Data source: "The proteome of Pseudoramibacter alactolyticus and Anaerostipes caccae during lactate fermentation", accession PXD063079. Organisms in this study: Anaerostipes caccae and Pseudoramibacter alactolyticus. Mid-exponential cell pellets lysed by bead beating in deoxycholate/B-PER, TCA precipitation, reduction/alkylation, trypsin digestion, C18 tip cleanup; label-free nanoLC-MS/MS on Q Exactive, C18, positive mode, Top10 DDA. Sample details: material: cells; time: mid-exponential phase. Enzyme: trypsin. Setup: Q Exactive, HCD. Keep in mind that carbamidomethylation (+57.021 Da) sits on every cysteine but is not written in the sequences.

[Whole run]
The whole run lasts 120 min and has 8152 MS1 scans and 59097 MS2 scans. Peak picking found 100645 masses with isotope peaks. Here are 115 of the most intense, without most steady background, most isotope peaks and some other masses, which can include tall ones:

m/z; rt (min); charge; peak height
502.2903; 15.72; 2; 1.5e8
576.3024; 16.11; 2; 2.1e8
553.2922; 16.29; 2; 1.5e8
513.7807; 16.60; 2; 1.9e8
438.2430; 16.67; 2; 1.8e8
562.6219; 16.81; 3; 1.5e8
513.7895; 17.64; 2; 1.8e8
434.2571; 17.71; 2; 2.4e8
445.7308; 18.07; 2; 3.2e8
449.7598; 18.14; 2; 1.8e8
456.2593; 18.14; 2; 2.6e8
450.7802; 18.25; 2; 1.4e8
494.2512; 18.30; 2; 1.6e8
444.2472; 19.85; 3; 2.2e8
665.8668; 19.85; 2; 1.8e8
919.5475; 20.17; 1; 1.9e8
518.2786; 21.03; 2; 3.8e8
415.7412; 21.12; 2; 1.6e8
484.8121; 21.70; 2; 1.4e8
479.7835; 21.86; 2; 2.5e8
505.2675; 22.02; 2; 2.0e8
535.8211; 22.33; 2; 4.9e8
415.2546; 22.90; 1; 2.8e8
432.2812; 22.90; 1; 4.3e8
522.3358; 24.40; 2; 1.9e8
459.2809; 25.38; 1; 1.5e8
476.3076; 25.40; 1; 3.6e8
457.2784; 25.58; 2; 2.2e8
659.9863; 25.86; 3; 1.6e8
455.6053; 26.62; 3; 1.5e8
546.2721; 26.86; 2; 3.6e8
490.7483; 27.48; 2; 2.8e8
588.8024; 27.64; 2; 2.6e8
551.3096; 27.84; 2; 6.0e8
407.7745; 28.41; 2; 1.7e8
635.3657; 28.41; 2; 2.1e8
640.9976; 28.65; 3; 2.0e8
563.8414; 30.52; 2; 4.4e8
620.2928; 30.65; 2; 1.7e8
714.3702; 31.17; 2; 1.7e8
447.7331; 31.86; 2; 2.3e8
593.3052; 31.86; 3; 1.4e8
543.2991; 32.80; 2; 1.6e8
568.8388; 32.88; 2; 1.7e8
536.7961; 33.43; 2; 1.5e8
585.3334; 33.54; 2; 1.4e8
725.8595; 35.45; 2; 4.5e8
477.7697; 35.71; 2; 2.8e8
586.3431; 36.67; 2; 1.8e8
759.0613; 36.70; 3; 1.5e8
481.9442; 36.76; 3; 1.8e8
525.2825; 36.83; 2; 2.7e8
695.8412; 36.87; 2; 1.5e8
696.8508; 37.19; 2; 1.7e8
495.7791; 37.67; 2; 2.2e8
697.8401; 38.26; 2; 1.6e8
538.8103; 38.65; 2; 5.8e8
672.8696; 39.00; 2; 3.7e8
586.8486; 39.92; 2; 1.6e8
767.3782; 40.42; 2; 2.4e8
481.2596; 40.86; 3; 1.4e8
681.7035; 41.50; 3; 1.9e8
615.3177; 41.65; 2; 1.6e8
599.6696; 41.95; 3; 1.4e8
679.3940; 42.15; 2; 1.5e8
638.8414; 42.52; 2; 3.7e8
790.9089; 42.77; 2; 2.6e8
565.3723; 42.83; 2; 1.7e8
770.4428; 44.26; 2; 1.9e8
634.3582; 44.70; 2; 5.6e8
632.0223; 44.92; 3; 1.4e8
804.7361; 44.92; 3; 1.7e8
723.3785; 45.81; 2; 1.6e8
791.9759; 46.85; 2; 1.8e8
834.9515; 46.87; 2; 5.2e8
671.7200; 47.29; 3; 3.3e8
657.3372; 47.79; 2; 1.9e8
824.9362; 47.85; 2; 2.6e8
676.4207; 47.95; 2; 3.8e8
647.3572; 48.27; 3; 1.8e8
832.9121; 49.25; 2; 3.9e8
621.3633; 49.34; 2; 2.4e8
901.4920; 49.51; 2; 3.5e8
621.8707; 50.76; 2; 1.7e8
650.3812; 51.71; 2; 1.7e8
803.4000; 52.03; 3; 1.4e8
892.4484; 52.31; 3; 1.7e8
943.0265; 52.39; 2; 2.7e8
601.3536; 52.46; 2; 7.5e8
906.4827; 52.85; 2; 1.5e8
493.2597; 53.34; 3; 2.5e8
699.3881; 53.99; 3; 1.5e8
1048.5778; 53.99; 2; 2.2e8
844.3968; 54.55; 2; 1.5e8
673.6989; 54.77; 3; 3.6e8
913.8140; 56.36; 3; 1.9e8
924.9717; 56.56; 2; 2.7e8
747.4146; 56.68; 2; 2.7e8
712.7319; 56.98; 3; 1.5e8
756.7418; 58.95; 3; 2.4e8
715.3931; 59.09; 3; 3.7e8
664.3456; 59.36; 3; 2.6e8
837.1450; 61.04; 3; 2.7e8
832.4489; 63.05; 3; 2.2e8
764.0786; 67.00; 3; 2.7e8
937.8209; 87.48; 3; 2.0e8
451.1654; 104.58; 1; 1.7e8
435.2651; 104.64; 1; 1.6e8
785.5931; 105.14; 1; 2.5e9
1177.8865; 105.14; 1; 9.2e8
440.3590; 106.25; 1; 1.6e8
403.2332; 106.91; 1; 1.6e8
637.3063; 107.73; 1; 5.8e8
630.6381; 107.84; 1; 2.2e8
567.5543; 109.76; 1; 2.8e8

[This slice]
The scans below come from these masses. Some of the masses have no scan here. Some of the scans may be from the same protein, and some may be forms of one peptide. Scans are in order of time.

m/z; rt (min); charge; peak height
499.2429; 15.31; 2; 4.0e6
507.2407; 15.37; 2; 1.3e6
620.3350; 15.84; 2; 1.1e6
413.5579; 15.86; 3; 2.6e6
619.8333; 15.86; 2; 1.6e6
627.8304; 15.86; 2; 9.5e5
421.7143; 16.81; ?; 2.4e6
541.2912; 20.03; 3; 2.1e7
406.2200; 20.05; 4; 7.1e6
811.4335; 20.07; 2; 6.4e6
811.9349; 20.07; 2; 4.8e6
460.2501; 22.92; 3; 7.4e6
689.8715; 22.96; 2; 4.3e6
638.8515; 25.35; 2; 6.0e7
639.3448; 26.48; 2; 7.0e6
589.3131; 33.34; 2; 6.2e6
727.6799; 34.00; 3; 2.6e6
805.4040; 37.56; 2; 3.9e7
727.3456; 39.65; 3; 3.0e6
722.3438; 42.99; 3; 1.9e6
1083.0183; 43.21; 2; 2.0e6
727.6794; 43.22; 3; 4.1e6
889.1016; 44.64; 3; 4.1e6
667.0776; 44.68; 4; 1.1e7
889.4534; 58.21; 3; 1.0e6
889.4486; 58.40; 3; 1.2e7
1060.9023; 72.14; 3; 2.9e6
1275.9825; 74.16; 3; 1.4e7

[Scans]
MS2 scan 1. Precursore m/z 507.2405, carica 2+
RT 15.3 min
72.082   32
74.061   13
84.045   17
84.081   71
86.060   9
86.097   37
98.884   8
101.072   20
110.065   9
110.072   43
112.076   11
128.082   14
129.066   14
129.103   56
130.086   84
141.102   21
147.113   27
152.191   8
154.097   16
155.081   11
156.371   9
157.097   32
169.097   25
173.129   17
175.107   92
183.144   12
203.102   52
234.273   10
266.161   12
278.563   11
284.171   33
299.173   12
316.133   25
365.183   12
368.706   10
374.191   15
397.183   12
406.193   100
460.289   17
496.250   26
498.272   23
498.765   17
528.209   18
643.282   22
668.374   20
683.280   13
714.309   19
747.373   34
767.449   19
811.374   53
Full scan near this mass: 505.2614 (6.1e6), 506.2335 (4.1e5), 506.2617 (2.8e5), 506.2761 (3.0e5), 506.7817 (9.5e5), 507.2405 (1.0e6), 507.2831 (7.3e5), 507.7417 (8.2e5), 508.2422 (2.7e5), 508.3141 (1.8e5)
First choice: TTPAM(+15.99)PDHK
Assignment confidence: very high, 99%
Source protein: Acetate kinase (ackA, B0M9X0, Anaerostipes caccae)
Matched peaks: 147.113 (y1), 284.171 (y2), 496.250 (y4), 643.282 (y5), 811.374 (y7), 406.193 (y7^2+), 203.102 (b2), 129.103 (y1-H2O), 130.086 (y1-NH3), 266.161 (y2-H2O), 747.373 (y7-CH4SO), 374.191 (y7-CH4SO^2+), 397.183 (y7-H2O^2+), 74.061 (a1), 175.107 (a2), 141.102 (int PA-CO), 169.097 (int PA), 316.133 (int PAM(+15.99)), 528.209 (int PAM(+15.99)PD), 84.081 (K-NH3 immonium), 110.072 (H immonium)

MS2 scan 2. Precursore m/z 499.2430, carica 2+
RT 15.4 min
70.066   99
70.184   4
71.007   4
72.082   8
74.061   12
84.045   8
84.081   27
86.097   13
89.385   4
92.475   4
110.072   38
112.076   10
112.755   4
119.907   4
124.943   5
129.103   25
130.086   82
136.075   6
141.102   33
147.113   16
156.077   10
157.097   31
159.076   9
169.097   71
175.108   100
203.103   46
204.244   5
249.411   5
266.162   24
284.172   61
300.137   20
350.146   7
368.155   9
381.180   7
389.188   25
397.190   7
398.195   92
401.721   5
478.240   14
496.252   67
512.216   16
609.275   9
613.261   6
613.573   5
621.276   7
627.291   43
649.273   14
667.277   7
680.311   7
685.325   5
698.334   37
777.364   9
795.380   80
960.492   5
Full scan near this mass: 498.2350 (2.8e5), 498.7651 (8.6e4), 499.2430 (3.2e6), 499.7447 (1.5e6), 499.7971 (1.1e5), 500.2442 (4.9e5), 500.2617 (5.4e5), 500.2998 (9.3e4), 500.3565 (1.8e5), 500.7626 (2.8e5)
Relative to scan 1, this peptide measures about 16.00 Da lighter. Shared peaks include that scan's b2, y1, y2 and y4. Shifted by that mass, divided by the ion's charge: scan 1's y5 to 627.291, y7 to 795.380, y7^2+ to 398.195.
First choice: TTPAMPDHK
Assignment confidence: very high, 99%
Source protein: Acetate kinase (ackA, B0M9X0, Anaerostipes caccae)
Matched peaks: 147.113 (y1), 284.172 (y2), 496.252 (y4), 627.291 (y5), 698.334 (y6), 795.380 (y7), 398.195 (y7^2+), 203.103 (b2), 129.103 (y1-H2O), 130.086 (y1-NH3), 266.162 (y2-H2O), 478.240 (y4-H2O), 777.364 (y7-H2O), 389.188 (y7-H2O^2+), 74.061 (a1), 175.108 (a2), 141.102 (int PA-CO), 169.097 (int PA), 300.137 (int PAM), 350.146 (int PDH), 397.190 (int PAMP), 512.216 (int PAMPD), 649.273 (int PAMPDH), 70.066 (P immonium), 84.081 (K-NH3 immonium), 110.072 (H immonium)

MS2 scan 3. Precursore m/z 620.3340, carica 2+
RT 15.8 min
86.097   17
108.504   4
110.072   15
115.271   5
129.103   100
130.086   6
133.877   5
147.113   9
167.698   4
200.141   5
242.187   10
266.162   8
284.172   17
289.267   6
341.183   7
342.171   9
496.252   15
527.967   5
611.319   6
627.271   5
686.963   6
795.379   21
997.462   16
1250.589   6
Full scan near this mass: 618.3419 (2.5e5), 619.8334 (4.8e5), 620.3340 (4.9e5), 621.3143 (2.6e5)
First choice: IKTTPAMPDHK with an M+1 precursor
Assignment confidence: very high, 99%
Source protein: Acetate kinase (ackA, B0M9X0, Anaerostipes caccae)
Matched peaks: 147.113 (y1), 284.172 (y2), 496.252 (y4), 795.379 (y7), 242.187 (b2), 129.103 (y1-H2O), 130.086 (y1-NH3), 266.162 (y2-H2O), 611.319 (precursor-NH3^2+), 86.097 (L/I immonium), 110.072 (H immonium)

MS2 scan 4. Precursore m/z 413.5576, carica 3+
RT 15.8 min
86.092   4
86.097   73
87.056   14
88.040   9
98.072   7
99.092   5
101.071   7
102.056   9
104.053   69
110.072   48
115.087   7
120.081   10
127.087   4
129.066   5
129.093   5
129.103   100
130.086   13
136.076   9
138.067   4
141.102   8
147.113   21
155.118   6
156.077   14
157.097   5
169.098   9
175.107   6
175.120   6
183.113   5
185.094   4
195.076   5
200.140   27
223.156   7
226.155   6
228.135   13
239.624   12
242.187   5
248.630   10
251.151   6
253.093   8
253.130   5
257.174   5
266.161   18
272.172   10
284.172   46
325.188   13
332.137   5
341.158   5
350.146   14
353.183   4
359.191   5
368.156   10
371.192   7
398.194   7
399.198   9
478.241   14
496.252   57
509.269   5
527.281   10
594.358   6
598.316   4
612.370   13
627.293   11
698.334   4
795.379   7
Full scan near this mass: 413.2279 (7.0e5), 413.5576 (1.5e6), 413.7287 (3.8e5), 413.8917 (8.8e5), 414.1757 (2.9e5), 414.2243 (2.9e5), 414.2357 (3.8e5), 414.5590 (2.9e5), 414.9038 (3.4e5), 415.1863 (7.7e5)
Relative to scan 2, this peptide measures about 241.18 Da heavier. Recurring here: scan 2's y1, y2, y4, y5, y6, y7 and y7^2+.
First choice: IKTTPAMPDHK
Assignment confidence: very high, 99%
Source protein: Acetate kinase (ackA, B0M9X0, Anaerostipes caccae)
Matched peaks: 147.113 (y1), 284.172 (y2), 399.198 (y3), 496.252 (y4), 248.630 (y4^2+), 627.293 (y5), 698.334 (y6), 795.379 (y7), 398.194 (y7^2+), 242.187 (b2), 612.370 (b6), 129.103 (y1-H2O), 130.086 (y1-NH3), 266.161 (y2-H2O), 478.241 (y4-H2O), 239.624 (y4-H2O^2+), 341.158 (y6-NH3^2+), 594.358 (b6-H2O), 141.102 (int PA-CO), 169.098 (int PA), 253.093 (int DH), 350.146 (int PDH), 371.192 (int TTPA), 86.097 (L/I immonium), 88.040 (D immonium), 104.053 (M immonium), 110.072 (H immonium)

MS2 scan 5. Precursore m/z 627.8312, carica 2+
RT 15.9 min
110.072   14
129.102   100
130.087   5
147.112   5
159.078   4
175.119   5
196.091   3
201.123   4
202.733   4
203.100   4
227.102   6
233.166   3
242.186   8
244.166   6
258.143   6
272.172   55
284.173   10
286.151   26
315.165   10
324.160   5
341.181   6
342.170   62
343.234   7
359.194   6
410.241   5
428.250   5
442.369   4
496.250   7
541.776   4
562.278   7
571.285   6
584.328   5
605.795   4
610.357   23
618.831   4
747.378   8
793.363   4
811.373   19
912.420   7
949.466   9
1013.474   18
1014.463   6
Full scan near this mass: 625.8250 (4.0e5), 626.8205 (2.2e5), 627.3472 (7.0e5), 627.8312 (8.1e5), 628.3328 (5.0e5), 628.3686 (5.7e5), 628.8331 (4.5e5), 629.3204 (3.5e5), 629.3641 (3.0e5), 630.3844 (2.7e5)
Against scan 4, this peptide measures about 16.00 Da heavier. Shared peaks include that scan's b2, y1, y2 and y4. Moved by the same mass: that scan's y7 to 811.373.
First choice: IKTTPAM(+15.99)PDHK
Assignment confidence: very high, 99%
Source protein: Acetate kinase (ackA, B0M9X0, Anaerostipes caccae)
Matched peaks: 147.112 (y1), 284.173 (y2), 496.250 (y4), 811.373 (y7), 912.420 (y8), 1013.474 (y9), 571.285 (y10^2+), 242.186 (b2), 343.234 (b3), 129.102 (y1-H2O), 130.087 (y1-NH3), 747.378 (y7-CH4SO), 793.363 (y7-H2O), 949.466 (y9-CH4SO), 562.278 (y10-H2O^2+), 618.831 (precursor-H2O^2+), 428.250 (int KTTP), 110.072 (H immonium)

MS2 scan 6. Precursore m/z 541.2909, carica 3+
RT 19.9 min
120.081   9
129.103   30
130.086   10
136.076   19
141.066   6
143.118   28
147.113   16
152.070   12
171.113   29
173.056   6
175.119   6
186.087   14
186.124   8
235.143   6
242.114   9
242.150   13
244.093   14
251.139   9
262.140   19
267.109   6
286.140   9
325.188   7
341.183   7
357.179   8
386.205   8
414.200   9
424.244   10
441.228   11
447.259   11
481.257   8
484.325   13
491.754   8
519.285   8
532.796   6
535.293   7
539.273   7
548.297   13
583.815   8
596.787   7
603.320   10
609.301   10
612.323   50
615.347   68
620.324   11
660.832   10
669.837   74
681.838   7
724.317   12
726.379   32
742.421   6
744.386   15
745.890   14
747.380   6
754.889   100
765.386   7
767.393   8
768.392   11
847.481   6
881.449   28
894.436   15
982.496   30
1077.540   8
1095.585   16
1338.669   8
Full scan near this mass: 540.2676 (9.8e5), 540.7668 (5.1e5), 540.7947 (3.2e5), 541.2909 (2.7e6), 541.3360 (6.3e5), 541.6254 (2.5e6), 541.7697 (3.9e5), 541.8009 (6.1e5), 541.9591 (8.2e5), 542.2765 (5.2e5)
First choice: IGIDGALTHEPAGKDK
Assignment confidence: very high, 99%
Source protein: Acetate kinase (ackA, B0M9X0, Anaerostipes caccae)
Matched peaks: 147.113 (y1), 262.140 (y2), 447.259 (y4), 615.347 (y6), 744.386 (y7), 881.449 (y8), 441.228 (y8^2+), 982.496 (y9), 491.754 (y9^2+), 1095.585 (y10), 548.297 (y10^2+), 583.815 (y11^2+), 612.323 (y12^2+), 1338.669 (y13), 669.837 (y13^2+), 726.379 (y14^2+), 754.889 (y15^2+), 171.113 (b2), 129.103 (y1-H2O), 130.086 (y1-NH3), 251.139 (y5-NH3^2+), 603.320 (y12-H2O^2+), 660.832 (y13-H2O^2+), 745.890 (y15-H2O^2+), 143.118 (a2), 173.056 (int DG), 186.124 (int GK), 242.150 (int GAL), 244.093 (int DGA), 267.109 (int HE), 286.140 (int GID), 357.179 (int IDGA)

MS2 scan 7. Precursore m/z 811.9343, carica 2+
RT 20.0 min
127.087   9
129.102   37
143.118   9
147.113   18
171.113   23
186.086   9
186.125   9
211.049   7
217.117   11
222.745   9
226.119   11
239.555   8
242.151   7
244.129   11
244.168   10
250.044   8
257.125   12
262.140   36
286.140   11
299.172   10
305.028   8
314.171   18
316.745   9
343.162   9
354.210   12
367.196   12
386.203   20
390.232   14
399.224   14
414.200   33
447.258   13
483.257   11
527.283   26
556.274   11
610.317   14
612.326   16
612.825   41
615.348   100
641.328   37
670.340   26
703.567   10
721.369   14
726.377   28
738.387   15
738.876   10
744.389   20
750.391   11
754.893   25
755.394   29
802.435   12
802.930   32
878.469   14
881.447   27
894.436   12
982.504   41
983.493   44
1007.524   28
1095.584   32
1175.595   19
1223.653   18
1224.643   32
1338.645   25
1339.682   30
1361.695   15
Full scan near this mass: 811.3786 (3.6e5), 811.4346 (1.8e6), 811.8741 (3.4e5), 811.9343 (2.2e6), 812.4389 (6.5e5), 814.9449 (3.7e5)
First choice: IGIDGALTHEPAGKDK with an M+1 precursor
Assignment confidence: very high, 99%
Source protein: Acetate kinase (ackA, B0M9X0, Anaerostipes caccae)
Matched peaks: 147.113 (y1), 262.140 (y2), 390.232 (y3), 447.258 (y4), 615.348 (y6), 744.389 (y7), 881.447 (y8), 982.504 (y9), 1095.584 (y10), 1223.653 (y12), 612.326 (y12^2+), 1338.645 (y13), 726.377 (y14^2+), 754.893 (y15^2+), 171.113 (b2), 399.224 (b4), 527.283 (b6), 878.469 (b9), 1007.524 (b10), 1175.595 (b12), 738.387 (b15^2+), 129.102 (y1-H2O), 244.129 (y2-H2O), 143.118 (a2), 802.435 (precursor-H2O^2+), 802.930 (precursor-NH3^2+), 186.125 (int GK), 226.119 (int PAG), 242.151 (int GAL), 286.140 (int GID), 343.162 (int GIDG), 612.825 (y12^2+ 13C), 755.394 (y15^2+ 13C)

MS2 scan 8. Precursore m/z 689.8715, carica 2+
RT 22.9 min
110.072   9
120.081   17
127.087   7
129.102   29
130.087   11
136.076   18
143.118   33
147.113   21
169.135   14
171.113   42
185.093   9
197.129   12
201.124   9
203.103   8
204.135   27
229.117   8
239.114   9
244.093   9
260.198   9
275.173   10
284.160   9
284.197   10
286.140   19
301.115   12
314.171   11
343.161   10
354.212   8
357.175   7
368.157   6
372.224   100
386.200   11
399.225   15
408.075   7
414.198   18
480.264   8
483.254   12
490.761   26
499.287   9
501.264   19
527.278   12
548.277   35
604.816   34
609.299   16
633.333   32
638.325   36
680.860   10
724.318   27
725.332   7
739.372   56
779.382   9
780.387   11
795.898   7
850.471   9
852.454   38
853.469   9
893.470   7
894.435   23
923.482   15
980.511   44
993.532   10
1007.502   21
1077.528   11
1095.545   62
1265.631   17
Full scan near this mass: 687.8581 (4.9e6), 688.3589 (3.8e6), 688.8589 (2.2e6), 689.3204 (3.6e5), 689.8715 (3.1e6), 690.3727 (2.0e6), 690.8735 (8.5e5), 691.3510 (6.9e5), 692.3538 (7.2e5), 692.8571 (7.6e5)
Relative to scan 6, this peptide measures about 243.12 Da lighter. Shared peaks include that scan's b2 and y1. Shifted by that mass: scan 6's y4 to 204.135 (y2 here), y6 to 372.224 (y4 here), y7 to 501.264 (y5 here), y8 to 638.325 (y6 here), y9 to 739.372 (y7 here).
First choice: IGIDGALTHEPAGK
Assignment confidence: very high, 99%
Source protein: Acetate kinase (ackA, B0M9X0, Anaerostipes caccae)
Matched peaks: 147.113 (y1), 204.135 (y2), 275.173 (y3), 372.224 (y4), 501.264 (y5), 638.325 (y6), 739.372 (y7), 852.454 (y8), 923.482 (y9), 980.511 (y10), 490.761 (y10^2+), 1095.545 (y11), 548.277 (y11^2+), 604.816 (y12^2+), 1265.631 (y13), 633.333 (y13^2+), 171.113 (b2), 284.197 (b3), 399.225 (b4), 527.278 (b6), 1007.502 (b10), 129.102 (y1-H2O), 130.087 (y1-NH3), 354.212 (y4-H2O), 483.254 (y5-H2O), 1077.528 (y11-H2O), 143.118 (a2), 499.287 (a6), 680.860 (precursor-H2O^2+), 201.124 (int ID-CO), 229.117 (int ID), 239.114 (int TH), 244.093 (int DGA), 286.140 (int GID), 343.161 (int GIDG), 357.175 (int IDGA), 368.157 (int THE), 110.072 (H immonium)

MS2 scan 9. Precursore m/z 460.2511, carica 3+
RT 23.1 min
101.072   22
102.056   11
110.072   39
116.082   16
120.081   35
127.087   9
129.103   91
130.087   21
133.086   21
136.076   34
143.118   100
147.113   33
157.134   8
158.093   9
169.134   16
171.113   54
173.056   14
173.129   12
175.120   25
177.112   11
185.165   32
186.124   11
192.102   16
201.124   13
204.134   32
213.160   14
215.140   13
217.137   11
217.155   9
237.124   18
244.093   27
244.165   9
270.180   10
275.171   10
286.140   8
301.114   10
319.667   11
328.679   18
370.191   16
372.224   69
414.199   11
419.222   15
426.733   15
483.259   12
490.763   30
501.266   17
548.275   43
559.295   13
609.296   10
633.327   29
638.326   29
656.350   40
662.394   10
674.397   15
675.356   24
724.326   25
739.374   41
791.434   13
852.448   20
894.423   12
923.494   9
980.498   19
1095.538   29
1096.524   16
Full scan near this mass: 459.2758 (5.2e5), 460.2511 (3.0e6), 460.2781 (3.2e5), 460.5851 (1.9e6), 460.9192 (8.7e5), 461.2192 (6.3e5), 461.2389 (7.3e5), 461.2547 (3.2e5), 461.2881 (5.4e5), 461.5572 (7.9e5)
The same neutral mass as scan 8, at another charge and at about the same time. Shared peaks include scan 8's y5, y6, y7, y9, y10^2+, y11, y11^2+ and y13^2+.
First choice: IGIDGALTHEPAGK
Assignment confidence: very high, 99%
Source protein: Acetate kinase (ackA, B0M9X0, Anaerostipes caccae)
Matched peaks: 147.113 (y1), 204.134 (y2), 275.171 (y3), 372.224 (y4), 501.266 (y5), 638.326 (y6), 319.667 (y6^2+), 739.374 (y7), 370.191 (y7^2+), 426.733 (y8^2+), 923.494 (y9), 490.763 (y10^2+), 1095.538 (y11), 548.275 (y11^2+), 633.327 (y13^2+), 171.113 (b2), 129.103 (y1-H2O), 130.087 (y1-NH3), 186.124 (y2-H2O), 483.259 (y5-H2O), 143.118 (a2), 173.056 (int DG), 215.140 (int LT), 244.093 (int DGA), 286.140 (int GID), 102.056 (E immonium), 110.072 (H immonium)

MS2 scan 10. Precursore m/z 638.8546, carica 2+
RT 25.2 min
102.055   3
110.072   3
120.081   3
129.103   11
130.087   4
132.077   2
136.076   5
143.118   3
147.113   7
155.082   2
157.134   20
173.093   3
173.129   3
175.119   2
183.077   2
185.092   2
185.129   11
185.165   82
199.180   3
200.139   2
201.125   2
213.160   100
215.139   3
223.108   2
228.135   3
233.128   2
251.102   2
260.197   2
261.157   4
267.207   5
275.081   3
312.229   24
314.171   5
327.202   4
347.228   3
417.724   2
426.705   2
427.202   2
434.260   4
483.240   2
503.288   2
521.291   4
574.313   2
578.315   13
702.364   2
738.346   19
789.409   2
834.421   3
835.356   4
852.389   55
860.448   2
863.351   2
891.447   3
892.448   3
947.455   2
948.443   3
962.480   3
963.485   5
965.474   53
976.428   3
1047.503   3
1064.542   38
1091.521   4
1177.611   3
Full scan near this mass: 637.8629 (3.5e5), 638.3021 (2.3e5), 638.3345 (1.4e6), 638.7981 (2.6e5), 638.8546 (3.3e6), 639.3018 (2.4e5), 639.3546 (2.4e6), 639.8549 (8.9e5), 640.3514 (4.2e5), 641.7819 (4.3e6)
First choice: VLVINCGSSSLK
Assignment confidence: very high, 99%
Source protein: Acetate kinase (ackA, B0M9X0, Anaerostipes caccae)
Matched peaks: 147.113 (y1), 260.197 (y2), 347.228 (y3), 434.260 (y4), 521.291 (y5), 578.315 (y6), 738.346 (y7), 852.389 (y8), 965.474 (y9), 483.240 (y9^2+), 1064.542 (y10), 213.160 (b2), 312.229 (b3), 129.103 (y1-H2O), 130.087 (y1-NH3), 503.288 (y5-H2O), 835.356 (y8-NH3), 947.455 (y9-H2O), 948.443 (y9-NH3), 185.165 (a2), 173.129 (int SL-CO), 200.139 (int IN-CO), 201.125 (int SL), 228.135 (int IN), 275.081 (int NC), 327.202 (int VIN)

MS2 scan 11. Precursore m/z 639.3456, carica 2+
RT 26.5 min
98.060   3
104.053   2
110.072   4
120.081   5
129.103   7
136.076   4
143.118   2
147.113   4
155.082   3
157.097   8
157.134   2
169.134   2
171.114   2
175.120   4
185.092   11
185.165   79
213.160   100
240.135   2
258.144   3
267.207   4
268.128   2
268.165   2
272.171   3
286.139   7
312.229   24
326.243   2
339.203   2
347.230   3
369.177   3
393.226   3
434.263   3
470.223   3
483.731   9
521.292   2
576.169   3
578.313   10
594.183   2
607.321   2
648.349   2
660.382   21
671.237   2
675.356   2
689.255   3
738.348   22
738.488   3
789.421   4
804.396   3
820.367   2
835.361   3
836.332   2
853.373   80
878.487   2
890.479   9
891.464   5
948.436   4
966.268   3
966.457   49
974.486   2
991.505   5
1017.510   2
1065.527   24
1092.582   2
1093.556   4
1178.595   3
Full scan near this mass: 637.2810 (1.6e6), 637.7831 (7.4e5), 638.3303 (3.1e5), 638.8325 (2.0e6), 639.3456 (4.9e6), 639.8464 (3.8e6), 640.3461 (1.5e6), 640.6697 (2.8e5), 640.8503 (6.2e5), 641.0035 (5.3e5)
Compared with scan 10, the neutral mass is about 0.98 Da heavier. The peaks in common include scan 10's b2, b3, y1, y3, y4, y5, y6 and y7. Shifted by that mass, divided by the ion's charge: that scan's y8 to 853.373, y9 to 966.457, y9^2+ to 483.731, y10 to 1065.527.
First choice: VLVIN(+0.98)CGSSSLK
Assignment confidence: very high, 99%
Source protein: Acetate kinase (ackA, B0M9X0, Anaerostipes caccae)
Matched peaks: 147.113 (y1), 347.230 (y3), 434.263 (y4), 521.292 (y5), 578.313 (y6), 738.348 (y7), 853.373 (y8), 966.457 (y9), 483.731 (y9^2+), 1065.527 (y10), 1178.595 (y11), 213.160 (b2), 312.229 (b3), 129.103 (y1-H2O), 835.361 (y8-H2O), 948.436 (y9-H2O), 185.165 (a2), 326.243 (int LVI)

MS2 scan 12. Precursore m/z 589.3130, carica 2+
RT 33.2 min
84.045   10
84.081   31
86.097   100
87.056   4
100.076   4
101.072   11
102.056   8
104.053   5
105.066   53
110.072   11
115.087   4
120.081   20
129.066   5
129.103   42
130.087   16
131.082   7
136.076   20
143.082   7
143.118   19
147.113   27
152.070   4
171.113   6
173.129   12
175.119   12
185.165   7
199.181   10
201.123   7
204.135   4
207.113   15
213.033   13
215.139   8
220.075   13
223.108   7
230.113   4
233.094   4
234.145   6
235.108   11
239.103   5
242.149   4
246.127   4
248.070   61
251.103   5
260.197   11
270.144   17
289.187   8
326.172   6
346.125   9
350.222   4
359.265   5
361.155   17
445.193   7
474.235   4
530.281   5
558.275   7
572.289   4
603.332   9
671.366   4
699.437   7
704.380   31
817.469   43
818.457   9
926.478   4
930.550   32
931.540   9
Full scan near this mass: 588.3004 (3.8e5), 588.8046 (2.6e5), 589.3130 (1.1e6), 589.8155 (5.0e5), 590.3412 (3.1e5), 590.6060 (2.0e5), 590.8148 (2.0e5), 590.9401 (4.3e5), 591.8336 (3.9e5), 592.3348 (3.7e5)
First choice: SCIITEDVLK
Assignment confidence: very high, 99%
Source protein: Acetate kinase (ackA, B0M9X0, Anaerostipes caccae)
Matched peaks: 147.113 (y1), 260.197 (y2), 359.265 (y3), 603.332 (y5), 704.380 (y6), 817.469 (y7), 930.550 (y8), 248.070 (b2), 361.155 (b3), 474.235 (b4), 129.103 (y1-H2O), 130.087 (y1-NH3), 220.075 (a2), 215.139 (int IT), 346.125 (int TED), 445.193 (int TEDV), 84.045 (E-H2O immonium), 84.081 (K-NH3 immonium), 86.097 (L/I immonium), 102.056 (E immonium)

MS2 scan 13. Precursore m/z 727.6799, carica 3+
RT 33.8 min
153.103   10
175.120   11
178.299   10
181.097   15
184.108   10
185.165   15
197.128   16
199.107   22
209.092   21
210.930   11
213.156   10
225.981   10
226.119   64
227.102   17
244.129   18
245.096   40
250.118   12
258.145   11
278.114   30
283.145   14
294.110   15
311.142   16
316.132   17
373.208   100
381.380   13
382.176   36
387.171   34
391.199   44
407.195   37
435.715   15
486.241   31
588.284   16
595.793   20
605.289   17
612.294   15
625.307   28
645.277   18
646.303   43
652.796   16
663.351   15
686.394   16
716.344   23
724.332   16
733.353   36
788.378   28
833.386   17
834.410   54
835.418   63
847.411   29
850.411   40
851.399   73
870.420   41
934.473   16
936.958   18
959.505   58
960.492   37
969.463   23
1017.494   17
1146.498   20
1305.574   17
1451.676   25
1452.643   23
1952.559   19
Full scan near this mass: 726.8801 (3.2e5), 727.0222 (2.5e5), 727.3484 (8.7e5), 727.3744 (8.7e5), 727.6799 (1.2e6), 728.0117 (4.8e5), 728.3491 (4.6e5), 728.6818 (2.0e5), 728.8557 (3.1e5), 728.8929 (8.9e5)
First choice: DKPM(+15.99)AAVFDTAFHQTMPEK with an M+1 precursor
Assignment confidence: moderate, 80%
Could also be: DKP(+15.99)MAAVFDTAFHQTMPEK with an M+1 precursor (very low, 10%)
Source protein: Acetate kinase (ackA, B0M9X0, Anaerostipes caccae)
Matched peaks (first sequence): 373.208 (y3), 605.289 (y5), 733.353 (y6), 870.420 (y7), 435.715 (y7^2+), 1017.494 (y8), 652.796 (y11^2+), 1451.676 (y12), 646.303 (y17^3+), 244.129 (b2), 724.332 (b13^2+), 788.378 (b14^2+), 258.145 (y2-H2O), 486.241 (y4-H2O), 226.119 (b2-H2O), 227.102 (b2-NH3), 1146.498 (b11-NH3), 316.132 (int PM(+15.99)A), 387.171 (int PM(+15.99)AA)

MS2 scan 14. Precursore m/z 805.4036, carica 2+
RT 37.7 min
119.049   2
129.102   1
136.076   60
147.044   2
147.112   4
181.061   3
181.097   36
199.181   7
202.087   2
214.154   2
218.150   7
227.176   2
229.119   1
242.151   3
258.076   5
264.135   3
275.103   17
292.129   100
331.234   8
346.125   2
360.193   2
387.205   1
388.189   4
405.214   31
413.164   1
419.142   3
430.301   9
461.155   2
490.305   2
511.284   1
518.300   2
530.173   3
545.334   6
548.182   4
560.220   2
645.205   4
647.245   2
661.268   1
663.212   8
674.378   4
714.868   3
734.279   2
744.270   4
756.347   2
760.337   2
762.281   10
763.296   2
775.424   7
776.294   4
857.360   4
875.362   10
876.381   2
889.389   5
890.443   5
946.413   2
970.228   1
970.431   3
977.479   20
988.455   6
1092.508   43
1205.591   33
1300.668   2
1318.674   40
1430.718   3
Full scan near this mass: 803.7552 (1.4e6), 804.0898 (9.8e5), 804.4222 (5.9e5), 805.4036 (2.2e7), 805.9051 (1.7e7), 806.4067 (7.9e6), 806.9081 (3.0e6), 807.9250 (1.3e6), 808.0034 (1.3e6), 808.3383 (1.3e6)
First choice: YQLIDSDTEDVLAK
Assignment confidence: very high, 99%
Source protein: Acetate kinase (ackA, B0M9X0, Anaerostipes caccae)
Matched peaks: 147.112 (y1), 218.150 (y2), 331.234 (y3), 430.301 (y4), 545.334 (y5), 674.378 (y6), 775.424 (y7), 890.443 (y8), 977.479 (y9), 1092.508 (y10), 1205.591 (y11), 1318.674 (y12), 292.129 (b2), 405.214 (b3), 518.300 (b4), 129.102 (y1-H2O), 1300.668 (y12-H2O), 714.868 (y13-H2O^2+), 275.103 (b2-NH3), 387.205 (b3-H2O), 388.189 (b3-NH3), 264.135 (a2), 490.305 (a4), 199.181 (int LI-CO), 214.154 (int QL-CO), 227.176 (int LI), 229.119 (int ID), 242.151 (int QL), 346.125 (int DTE), 419.142 (int DSDT), 461.155 (int DTED), 136.076 (Y immonium)

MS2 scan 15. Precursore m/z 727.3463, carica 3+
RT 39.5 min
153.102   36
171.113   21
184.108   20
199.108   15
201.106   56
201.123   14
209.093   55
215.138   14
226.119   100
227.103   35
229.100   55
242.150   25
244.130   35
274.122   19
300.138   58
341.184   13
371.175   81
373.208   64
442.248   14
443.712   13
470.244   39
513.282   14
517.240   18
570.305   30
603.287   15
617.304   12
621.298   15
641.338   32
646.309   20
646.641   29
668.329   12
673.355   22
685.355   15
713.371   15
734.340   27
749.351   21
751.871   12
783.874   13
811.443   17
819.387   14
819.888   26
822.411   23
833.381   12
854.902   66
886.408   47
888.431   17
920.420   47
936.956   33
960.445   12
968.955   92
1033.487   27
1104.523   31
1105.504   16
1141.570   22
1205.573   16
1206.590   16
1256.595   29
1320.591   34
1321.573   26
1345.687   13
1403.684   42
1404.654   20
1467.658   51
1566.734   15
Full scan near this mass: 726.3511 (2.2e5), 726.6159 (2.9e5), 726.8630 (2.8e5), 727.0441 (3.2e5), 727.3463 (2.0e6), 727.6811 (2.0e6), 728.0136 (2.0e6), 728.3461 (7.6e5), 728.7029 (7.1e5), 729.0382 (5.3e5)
First choice: DKPMAAVFDTAFHQTM(+15.99)PEK
Assignment confidence: very high, 99%
Source protein: Acetate kinase (ackA, B0M9X0, Anaerostipes caccae)
Matched peaks: 373.208 (y3), 621.298 (y5), 749.351 (y6), 886.408 (y7), 443.712 (y7^2+), 1033.487 (y8), 517.240 (y8^2+), 1104.523 (y9), 1205.573 (y10), 603.287 (y10^2+), 1320.591 (y11), 1467.658 (y12), 734.340 (y12^2+), 1566.734 (y13), 783.874 (y13^2+), 819.387 (y14^2+), 854.902 (y15^2+), 920.420 (y16^2+), 968.955 (y17^2+), 646.309 (y17^3+), 244.130 (b2), 341.184 (b3), 713.371 (b7), 685.355 (y6-CH4SO), 822.411 (y7-CH4SO), 1141.570 (y10-CH4SO), 1256.595 (y11-CH4SO), 751.871 (y13-CH4SO^2+), 888.431 (y16-CH4SO^2+), 936.956 (y17-CH4SO^2+), 960.445 (y17-NH3^2+), 226.119 (b2-H2O), 227.103 (b2-NH3), 171.113 (int AV), 201.106 (int PM-CO), 229.100 (int PM), 242.150 (int AAV), 274.122 (int MAA), 300.138 (int PMA), 371.175 (int PMAA), 470.244 (int PMAAV), 646.641 (y17^3+ 13C), 819.888 (y14^2+ 13C)

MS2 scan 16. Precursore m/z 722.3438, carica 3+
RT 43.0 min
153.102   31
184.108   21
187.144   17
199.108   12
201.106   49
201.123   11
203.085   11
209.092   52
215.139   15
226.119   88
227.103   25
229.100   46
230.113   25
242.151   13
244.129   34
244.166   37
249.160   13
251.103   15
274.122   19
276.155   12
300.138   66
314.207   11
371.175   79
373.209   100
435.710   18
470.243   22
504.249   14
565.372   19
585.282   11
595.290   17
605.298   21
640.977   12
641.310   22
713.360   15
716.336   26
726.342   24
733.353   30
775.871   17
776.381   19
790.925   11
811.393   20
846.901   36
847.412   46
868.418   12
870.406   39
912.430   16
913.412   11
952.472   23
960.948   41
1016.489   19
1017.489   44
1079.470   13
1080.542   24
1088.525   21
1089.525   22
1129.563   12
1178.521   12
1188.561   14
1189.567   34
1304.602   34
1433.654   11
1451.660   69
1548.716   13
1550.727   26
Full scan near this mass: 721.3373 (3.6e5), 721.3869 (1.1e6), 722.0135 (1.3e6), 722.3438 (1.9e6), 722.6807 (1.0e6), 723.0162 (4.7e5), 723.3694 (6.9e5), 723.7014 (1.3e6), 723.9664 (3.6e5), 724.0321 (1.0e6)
First choice: DKPMAAVFDTAFHQTMPEK with an M+1 precursor
Assignment confidence: very high, 99%
Source protein: Acetate kinase (ackA, B0M9X0, Anaerostipes caccae)
Matched peaks: 276.155 (y2), 373.209 (y3), 504.249 (y4), 605.298 (y5), 733.353 (y6), 870.406 (y7), 435.710 (y7^2+), 1017.489 (y8), 1088.525 (y9), 1189.567 (y10), 595.290 (y10^2+), 1304.602 (y11), 1451.660 (y12), 726.342 (y12^2+), 1550.727 (y13), 775.871 (y13^2+), 811.393 (y14^2+), 846.901 (y15^2+), 912.430 (y16^2+), 960.948 (y17^2+), 244.129 (b2), 713.360 (b7), 716.336 (b13^2+), 1433.654 (y12-H2O), 1016.489 (y18-NH3^2+), 226.119 (b2-H2O), 227.103 (b2-NH3), 201.106 (int PM-CO), 203.085 (int MA), 229.100 (int PM), 230.113 (int QT), 242.151 (int AAV), 274.122 (int MAA), 300.138 (int PMA), 371.175 (int PMAA), 470.243 (int PMAAV), 1089.525 (y9 13C)

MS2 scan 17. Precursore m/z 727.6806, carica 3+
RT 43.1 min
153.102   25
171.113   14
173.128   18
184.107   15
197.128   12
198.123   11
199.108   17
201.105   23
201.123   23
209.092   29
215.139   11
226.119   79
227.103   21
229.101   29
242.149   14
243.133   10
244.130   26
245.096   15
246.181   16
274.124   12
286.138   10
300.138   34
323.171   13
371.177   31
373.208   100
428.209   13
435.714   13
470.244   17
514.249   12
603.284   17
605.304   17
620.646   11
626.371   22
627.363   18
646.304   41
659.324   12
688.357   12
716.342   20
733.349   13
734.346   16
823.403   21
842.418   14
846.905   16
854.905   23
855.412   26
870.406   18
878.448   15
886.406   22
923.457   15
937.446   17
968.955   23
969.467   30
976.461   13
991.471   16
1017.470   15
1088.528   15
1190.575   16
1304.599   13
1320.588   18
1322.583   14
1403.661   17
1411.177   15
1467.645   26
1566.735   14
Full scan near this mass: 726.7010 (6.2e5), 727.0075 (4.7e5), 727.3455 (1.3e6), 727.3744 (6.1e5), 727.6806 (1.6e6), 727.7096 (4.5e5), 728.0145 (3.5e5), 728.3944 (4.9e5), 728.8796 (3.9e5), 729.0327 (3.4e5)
First choice: DKPM(+15.99)AAVFDTAFHQTMPEK with an M+1 precursor
Assignment confidence: moderate, 80%
Could also be: DKP(+15.99)MAAVFDTAFHQTMPEK with an M+1 precursor (very low, 5%); DKPMAAVFDTAFH(+15.99)QTMPEK with an M+1 precursor (very low, 5%)
Source protein: Acetate kinase (ackA, B0M9X0, Anaerostipes caccae)
Matched peaks (first sequence): 373.208 (y3), 605.304 (y5), 733.349 (y6), 870.406 (y7), 435.714 (y7^2+), 1017.470 (y8), 1088.528 (y9), 1304.599 (y11), 846.905 (y15^2+), 968.955 (y17^2+), 646.304 (y17^3+), 244.130 (b2), 991.471 (b9), 716.342 (y6-NH3), 226.119 (b2-H2O), 227.103 (b2-NH3), 323.171 (b3-H2O), 242.149 (int AAV), 734.346 (y6 13C)

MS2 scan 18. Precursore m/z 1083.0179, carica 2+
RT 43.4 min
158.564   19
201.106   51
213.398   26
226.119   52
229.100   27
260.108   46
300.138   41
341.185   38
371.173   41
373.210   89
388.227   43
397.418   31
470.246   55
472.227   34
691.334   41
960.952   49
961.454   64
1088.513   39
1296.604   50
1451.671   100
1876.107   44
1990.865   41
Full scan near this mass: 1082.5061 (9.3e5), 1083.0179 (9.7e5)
First choice: DKPMAAVFDTAFHQTMPEK with an M+1 precursor
Assignment confidence: high, 90%
Source protein: Acetate kinase (ackA, B0M9X0, Anaerostipes caccae)
Matched peaks: 373.210 (y3), 1088.513 (y9), 1451.671 (y12), 960.952 (y17^2+), 341.185 (b3), 472.227 (b4), 226.119 (b2-H2O), 300.138 (int PMA), 470.246 (int PMAAV), 961.454 (y17^2+ 13C)

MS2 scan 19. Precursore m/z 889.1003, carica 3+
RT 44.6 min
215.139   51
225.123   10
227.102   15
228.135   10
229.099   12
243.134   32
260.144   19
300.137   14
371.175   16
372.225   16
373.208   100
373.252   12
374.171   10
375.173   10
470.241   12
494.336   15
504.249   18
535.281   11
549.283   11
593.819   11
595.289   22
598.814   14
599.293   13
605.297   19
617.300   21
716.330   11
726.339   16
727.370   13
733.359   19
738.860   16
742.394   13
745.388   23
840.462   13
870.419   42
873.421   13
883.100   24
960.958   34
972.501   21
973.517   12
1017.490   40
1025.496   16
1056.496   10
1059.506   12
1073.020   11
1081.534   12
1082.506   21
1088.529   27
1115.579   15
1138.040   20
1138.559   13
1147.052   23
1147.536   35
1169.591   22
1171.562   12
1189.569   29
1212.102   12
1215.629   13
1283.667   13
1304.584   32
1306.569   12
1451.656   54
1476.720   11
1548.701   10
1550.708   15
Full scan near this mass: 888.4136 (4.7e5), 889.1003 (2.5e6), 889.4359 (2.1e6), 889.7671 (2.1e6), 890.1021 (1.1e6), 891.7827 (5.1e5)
First choice: ELMKDKPMAAVFDTAFHQTMPEK
Assignment confidence: very high, 99%
Source protein: Acetate kinase (ackA, B0M9X0, Anaerostipes caccae)
Matched peaks: 373.208 (y3), 504.249 (y4), 605.297 (y5), 733.359 (y6), 870.419 (y7), 1017.490 (y8), 1088.529 (y9), 1189.569 (y10), 595.289 (y10^2+), 1304.584 (y11), 1451.656 (y12), 726.339 (y12^2+), 1550.708 (y13), 960.958 (y17^2+), 1082.506 (y19^2+), 1212.102 (y21^2+), 243.134 (b2), 374.171 (b3), 617.300 (b5), 745.388 (b6), 1115.579 (b10), 1476.720 (b13), 738.860 (b13^2+), 1081.534 (b19^2+), 1147.052 (b20^2+), 716.330 (y6-NH3), 1171.562 (y10-H2O), 225.123 (b2-H2O), 599.293 (b5-H2O), 727.370 (b6-H2O), 549.283 (b10-H2O^2+), 598.814 (b11-H2O^2+), 1073.020 (b19-NH3^2+), 1138.040 (b20-H2O^2+), 215.139 (a2), 883.100 (precursor-H2O^3+), 227.102 (int PE), 229.099 (int PM), 260.144 (int MK), 300.137 (int PMA), 371.175 (int PMAA), 372.225 (int KDK), 470.241 (int PMAAV)

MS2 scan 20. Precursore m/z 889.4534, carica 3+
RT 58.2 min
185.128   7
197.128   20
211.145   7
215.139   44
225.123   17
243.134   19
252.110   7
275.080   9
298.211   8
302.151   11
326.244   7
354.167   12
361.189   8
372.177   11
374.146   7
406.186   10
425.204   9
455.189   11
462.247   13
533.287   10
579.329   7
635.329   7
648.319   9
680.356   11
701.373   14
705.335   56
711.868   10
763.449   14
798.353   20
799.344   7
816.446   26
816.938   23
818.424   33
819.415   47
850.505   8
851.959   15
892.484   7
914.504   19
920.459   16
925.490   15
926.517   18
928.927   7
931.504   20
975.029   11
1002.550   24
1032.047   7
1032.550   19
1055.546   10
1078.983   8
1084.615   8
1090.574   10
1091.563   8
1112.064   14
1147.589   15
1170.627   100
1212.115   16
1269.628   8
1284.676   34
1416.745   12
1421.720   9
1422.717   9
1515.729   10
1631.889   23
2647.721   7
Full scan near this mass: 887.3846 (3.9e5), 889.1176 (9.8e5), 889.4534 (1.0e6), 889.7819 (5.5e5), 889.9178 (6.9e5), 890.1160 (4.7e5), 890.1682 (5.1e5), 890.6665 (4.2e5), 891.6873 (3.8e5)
First choice: EIEACNVFAPLHNPAALIGIEACR with an M+1 precursor
Assignment confidence: very high, 99%
Source protein: Acetate kinase (ackA, B0M9X0, Anaerostipes caccae)
Matched peaks: 406.186 (y3), 648.319 (y5), 705.335 (y6), 818.424 (y7), 931.504 (y8), 1002.550 (y9), 1170.627 (y11), 1284.676 (y12), 1421.720 (y13), 1631.889 (y15), 816.446 (y15^2+), 851.959 (y16^2+), 925.490 (y17^2+), 975.029 (y18^2+), 1032.047 (y19^2+), 1112.064 (y20^2+), 1147.589 (y21^2+), 1212.115 (y22^2+), 243.134 (b2), 372.177 (b3), 225.123 (b2-H2O), 354.167 (b3-H2O), 425.204 (b4-H2O), 798.353 (b7-H2O), 799.344 (b7-NH3), 215.139 (a2), 185.128 (int AL), 211.145 (int PL), 252.110 (int HN), 275.080 (int CN), 298.211 (int ALI), 361.189 (int NVF), 462.247 (int PLHN), 1032.550 (y19^2+ 13C), 1422.717 (y13 13C)

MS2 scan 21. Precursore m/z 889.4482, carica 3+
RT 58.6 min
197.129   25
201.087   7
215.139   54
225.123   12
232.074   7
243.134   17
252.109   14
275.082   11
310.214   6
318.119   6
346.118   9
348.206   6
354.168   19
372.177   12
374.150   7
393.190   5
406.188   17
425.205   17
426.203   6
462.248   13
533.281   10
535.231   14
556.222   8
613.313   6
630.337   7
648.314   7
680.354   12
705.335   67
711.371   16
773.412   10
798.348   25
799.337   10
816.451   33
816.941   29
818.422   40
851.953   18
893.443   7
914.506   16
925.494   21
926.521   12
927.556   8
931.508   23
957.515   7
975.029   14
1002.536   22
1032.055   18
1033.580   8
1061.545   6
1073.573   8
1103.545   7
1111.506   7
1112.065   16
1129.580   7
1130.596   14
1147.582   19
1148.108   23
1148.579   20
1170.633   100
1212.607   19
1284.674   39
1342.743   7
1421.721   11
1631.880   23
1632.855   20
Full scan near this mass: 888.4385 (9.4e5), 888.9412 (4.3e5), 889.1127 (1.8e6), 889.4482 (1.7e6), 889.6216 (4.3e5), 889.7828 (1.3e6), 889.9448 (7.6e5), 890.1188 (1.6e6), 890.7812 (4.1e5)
First choice: EIEACNVFAPLHNPAALIGIEACR with an M+1 precursor
Assignment confidence: very high, 99%
Source protein: Acetate kinase (ackA, B0M9X0, Anaerostipes caccae)
Matched peaks: 406.188 (y3), 535.231 (y4), 648.314 (y5), 705.335 (y6), 818.422 (y7), 931.508 (y8), 1002.536 (y9), 1073.573 (y10), 1170.633 (y11), 1284.674 (y12), 1421.721 (y13), 711.371 (y13^2+), 1631.880 (y15), 851.953 (y16^2+), 925.494 (y17^2+), 975.029 (y18^2+), 1032.055 (y19^2+), 1112.065 (y20^2+), 1147.582 (y21^2+), 243.134 (b2), 372.177 (b3), 318.119 (y2-NH3), 1103.545 (y20-NH3^2+), 225.123 (b2-H2O), 354.168 (b3-H2O), 425.205 (b4-H2O), 798.348 (b7-H2O), 799.337 (b7-NH3), 215.139 (a2), 201.087 (int EA), 232.074 (int AC), 252.109 (int HN), 275.082 (int CN), 346.118 (int ACN), 348.206 (int PLH), 374.150 (int CNV), 462.248 (int PLHN), 630.337 (int PLHNPA)

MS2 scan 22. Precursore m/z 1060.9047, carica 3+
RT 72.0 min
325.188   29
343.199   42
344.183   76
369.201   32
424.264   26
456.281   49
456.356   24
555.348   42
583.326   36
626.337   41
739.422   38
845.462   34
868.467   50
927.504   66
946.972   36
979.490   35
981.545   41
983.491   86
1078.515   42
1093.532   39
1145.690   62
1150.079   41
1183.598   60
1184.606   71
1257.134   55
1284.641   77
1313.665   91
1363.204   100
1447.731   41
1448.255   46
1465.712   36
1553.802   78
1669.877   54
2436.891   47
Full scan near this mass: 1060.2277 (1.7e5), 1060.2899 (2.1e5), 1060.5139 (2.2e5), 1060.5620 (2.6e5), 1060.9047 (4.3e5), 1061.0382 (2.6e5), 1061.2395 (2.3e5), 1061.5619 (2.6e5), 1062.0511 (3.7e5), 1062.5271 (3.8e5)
First choice: TAIGIVLEQLTDKEN(+0.98)GVITSLDEISAVGHR with an M+1 precursor
Assignment confidence: moderate, 65%
Could also be: TAIGIVLEQLTDKENGVITSLDEISAVGHR with an M+2 precursor (very low, 20%)
Source protein: Acetate kinase (ackA, B0M9X0, Anaerostipes caccae)
Matched peaks (first sequence): 369.201 (y3), 626.337 (y6), 739.422 (y7), 868.467 (y8), 983.491 (y9), 1183.598 (y11), 1284.641 (y12), 1553.802 (y15), 1447.731 (y27^2+), 343.199 (b4), 456.281 (b5), 555.348 (b6), 325.188 (b4-H2O), 1184.606 (y11 13C)

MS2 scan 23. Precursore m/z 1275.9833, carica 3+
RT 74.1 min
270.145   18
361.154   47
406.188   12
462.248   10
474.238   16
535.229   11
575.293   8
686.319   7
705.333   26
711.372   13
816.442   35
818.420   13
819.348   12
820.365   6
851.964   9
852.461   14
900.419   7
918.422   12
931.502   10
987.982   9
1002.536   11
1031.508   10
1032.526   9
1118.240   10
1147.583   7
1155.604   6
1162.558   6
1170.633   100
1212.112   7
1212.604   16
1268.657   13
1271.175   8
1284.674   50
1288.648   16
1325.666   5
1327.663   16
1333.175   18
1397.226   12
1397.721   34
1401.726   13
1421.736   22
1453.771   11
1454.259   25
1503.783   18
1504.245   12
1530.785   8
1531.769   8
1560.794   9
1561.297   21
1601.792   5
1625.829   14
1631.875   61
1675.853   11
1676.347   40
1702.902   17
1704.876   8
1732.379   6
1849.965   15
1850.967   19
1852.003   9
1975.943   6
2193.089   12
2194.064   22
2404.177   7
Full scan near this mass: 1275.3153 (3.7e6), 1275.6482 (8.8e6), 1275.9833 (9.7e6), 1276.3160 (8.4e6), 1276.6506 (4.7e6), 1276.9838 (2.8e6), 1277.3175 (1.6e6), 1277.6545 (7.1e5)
First choice: SCIITEDVLKEIEACNVFAPLHNPAALIGIEACR with an M+2 precursor
Assignment confidence: very high, 98%
Source protein: Acetate kinase (ackA, B0M9X0, Anaerostipes caccae)
Matched peaks: 406.188 (y3), 535.229 (y4), 705.333 (y6), 818.420 (y7), 931.502 (y8), 1002.536 (y9), 1170.633 (y11), 1284.674 (y12), 1421.736 (y13), 711.372 (y13^2+), 1631.875 (y15), 816.442 (y15^2+), 1702.902 (y16), 851.964 (y16^2+), 1849.965 (y17), 1147.583 (y21^2+), 1212.112 (y22^2+), 1268.657 (y23^2+), 1333.175 (y24^2+), 1397.226 (y25^2+), 1453.771 (y26^2+), 1560.794 (y28^2+), 1675.853 (y30^2+), 1732.379 (y31^2+), 361.154 (b3), 474.238 (b4), 575.293 (b5), 819.348 (b7), 918.422 (b8), 1031.508 (b9), 1288.648 (b11), 1401.726 (b12), 1530.785 (b13), 1601.792 (b14), 987.982 (b17^2+), 2193.089 (b19), 1327.663 (b23^2+), 1503.783 (b27^2+), 686.319 (b6-H2O), 900.419 (b8-H2O), 462.248 (int PLHN), 852.461 (y16^2+ 13C), 1212.604 (y22^2+ 13C), 1397.721 (y25^2+ 13C), 1561.297 (y28^2+ 13C), 1676.347 (y30^2+ 13C), 1850.967 (y17 13C)

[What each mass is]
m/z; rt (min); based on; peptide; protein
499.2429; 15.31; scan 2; TTPAMPDHK; ackA
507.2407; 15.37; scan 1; TTPAM(+15.99)PDHK; ackA
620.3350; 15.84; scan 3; IKTTPAMPDHK with an M+1 precursor; ackA
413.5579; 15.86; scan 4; IKTTPAMPDHK; ackA
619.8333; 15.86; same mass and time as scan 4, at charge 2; IKTTPAMPDHK; ackA
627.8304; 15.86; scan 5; IKTTPAM(+15.99)PDHK; ackA
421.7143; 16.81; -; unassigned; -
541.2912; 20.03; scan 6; IGIDGALTHEPAGKDK; ackA
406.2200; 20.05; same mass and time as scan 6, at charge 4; IGIDGALTHEPAGKDK; ackA
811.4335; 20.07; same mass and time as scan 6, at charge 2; IGIDGALTHEPAGKDK; ackA
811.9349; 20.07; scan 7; IGIDGALTHEPAGKDK with an M+1 precursor; ackA
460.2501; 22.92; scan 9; IGIDGALTHEPAGK; ackA
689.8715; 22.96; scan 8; IGIDGALTHEPAGK; ackA
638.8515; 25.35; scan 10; VLVINCGSSSLK; ackA
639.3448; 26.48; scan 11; VLVIN(+0.98)CGSSSLK; ackA
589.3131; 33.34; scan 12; SCIITEDVLK; ackA
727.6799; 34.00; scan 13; DKPM(+15.99)AAVFDTAFHQTMPEK with an M+1 precursor (site uncertain); ackA
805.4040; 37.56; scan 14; YQLIDSDTEDVLAK; ackA
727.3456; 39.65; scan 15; DKPMAAVFDTAFHQTM(+15.99)PEK; ackA
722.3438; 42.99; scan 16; DKPMAAVFDTAFHQTMPEK with an M+1 precursor; ackA
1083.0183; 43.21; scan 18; DKPMAAVFDTAFHQTMPEK with an M+1 precursor; ackA
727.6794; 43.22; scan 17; DKPM(+15.99)AAVFDTAFHQTMPEK with an M+1 precursor (site uncertain); ackA
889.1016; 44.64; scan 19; ELMKDKPMAAVFDTAFHQTMPEK; ackA
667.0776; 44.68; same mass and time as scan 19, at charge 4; ELMKDKPMAAVFDTAFHQTMPEK; ackA
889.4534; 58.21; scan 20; EIEACNVFAPLHNPAALIGIEACR with an M+1 precursor; ackA
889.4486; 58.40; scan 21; EIEACNVFAPLHNPAALIGIEACR with an M+1 precursor; ackA
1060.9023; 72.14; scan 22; TAIGIVLEQLTDKEN(+0.98)GVITSLDEISAVGHR with an M+1 precursor (uncertain); ackA
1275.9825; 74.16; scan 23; SCIITEDVLKEIEACNVFAPLHNPAALIGIEACR with an M+2 precursor; ackA

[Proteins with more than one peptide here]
- Scans 1, 2, 3, 4, 5, 6, 7, 8, 9, 10, 11, 12, 13, 14, 15, 16, 17, 18, 19, 20, 21, 22 and 23: 12 peptides of Acetate kinase (ackA, B0M9X0, Anaerostipes caccae). These scans cover residues 5-30, 36-92 and 103-159 of its 399 residues.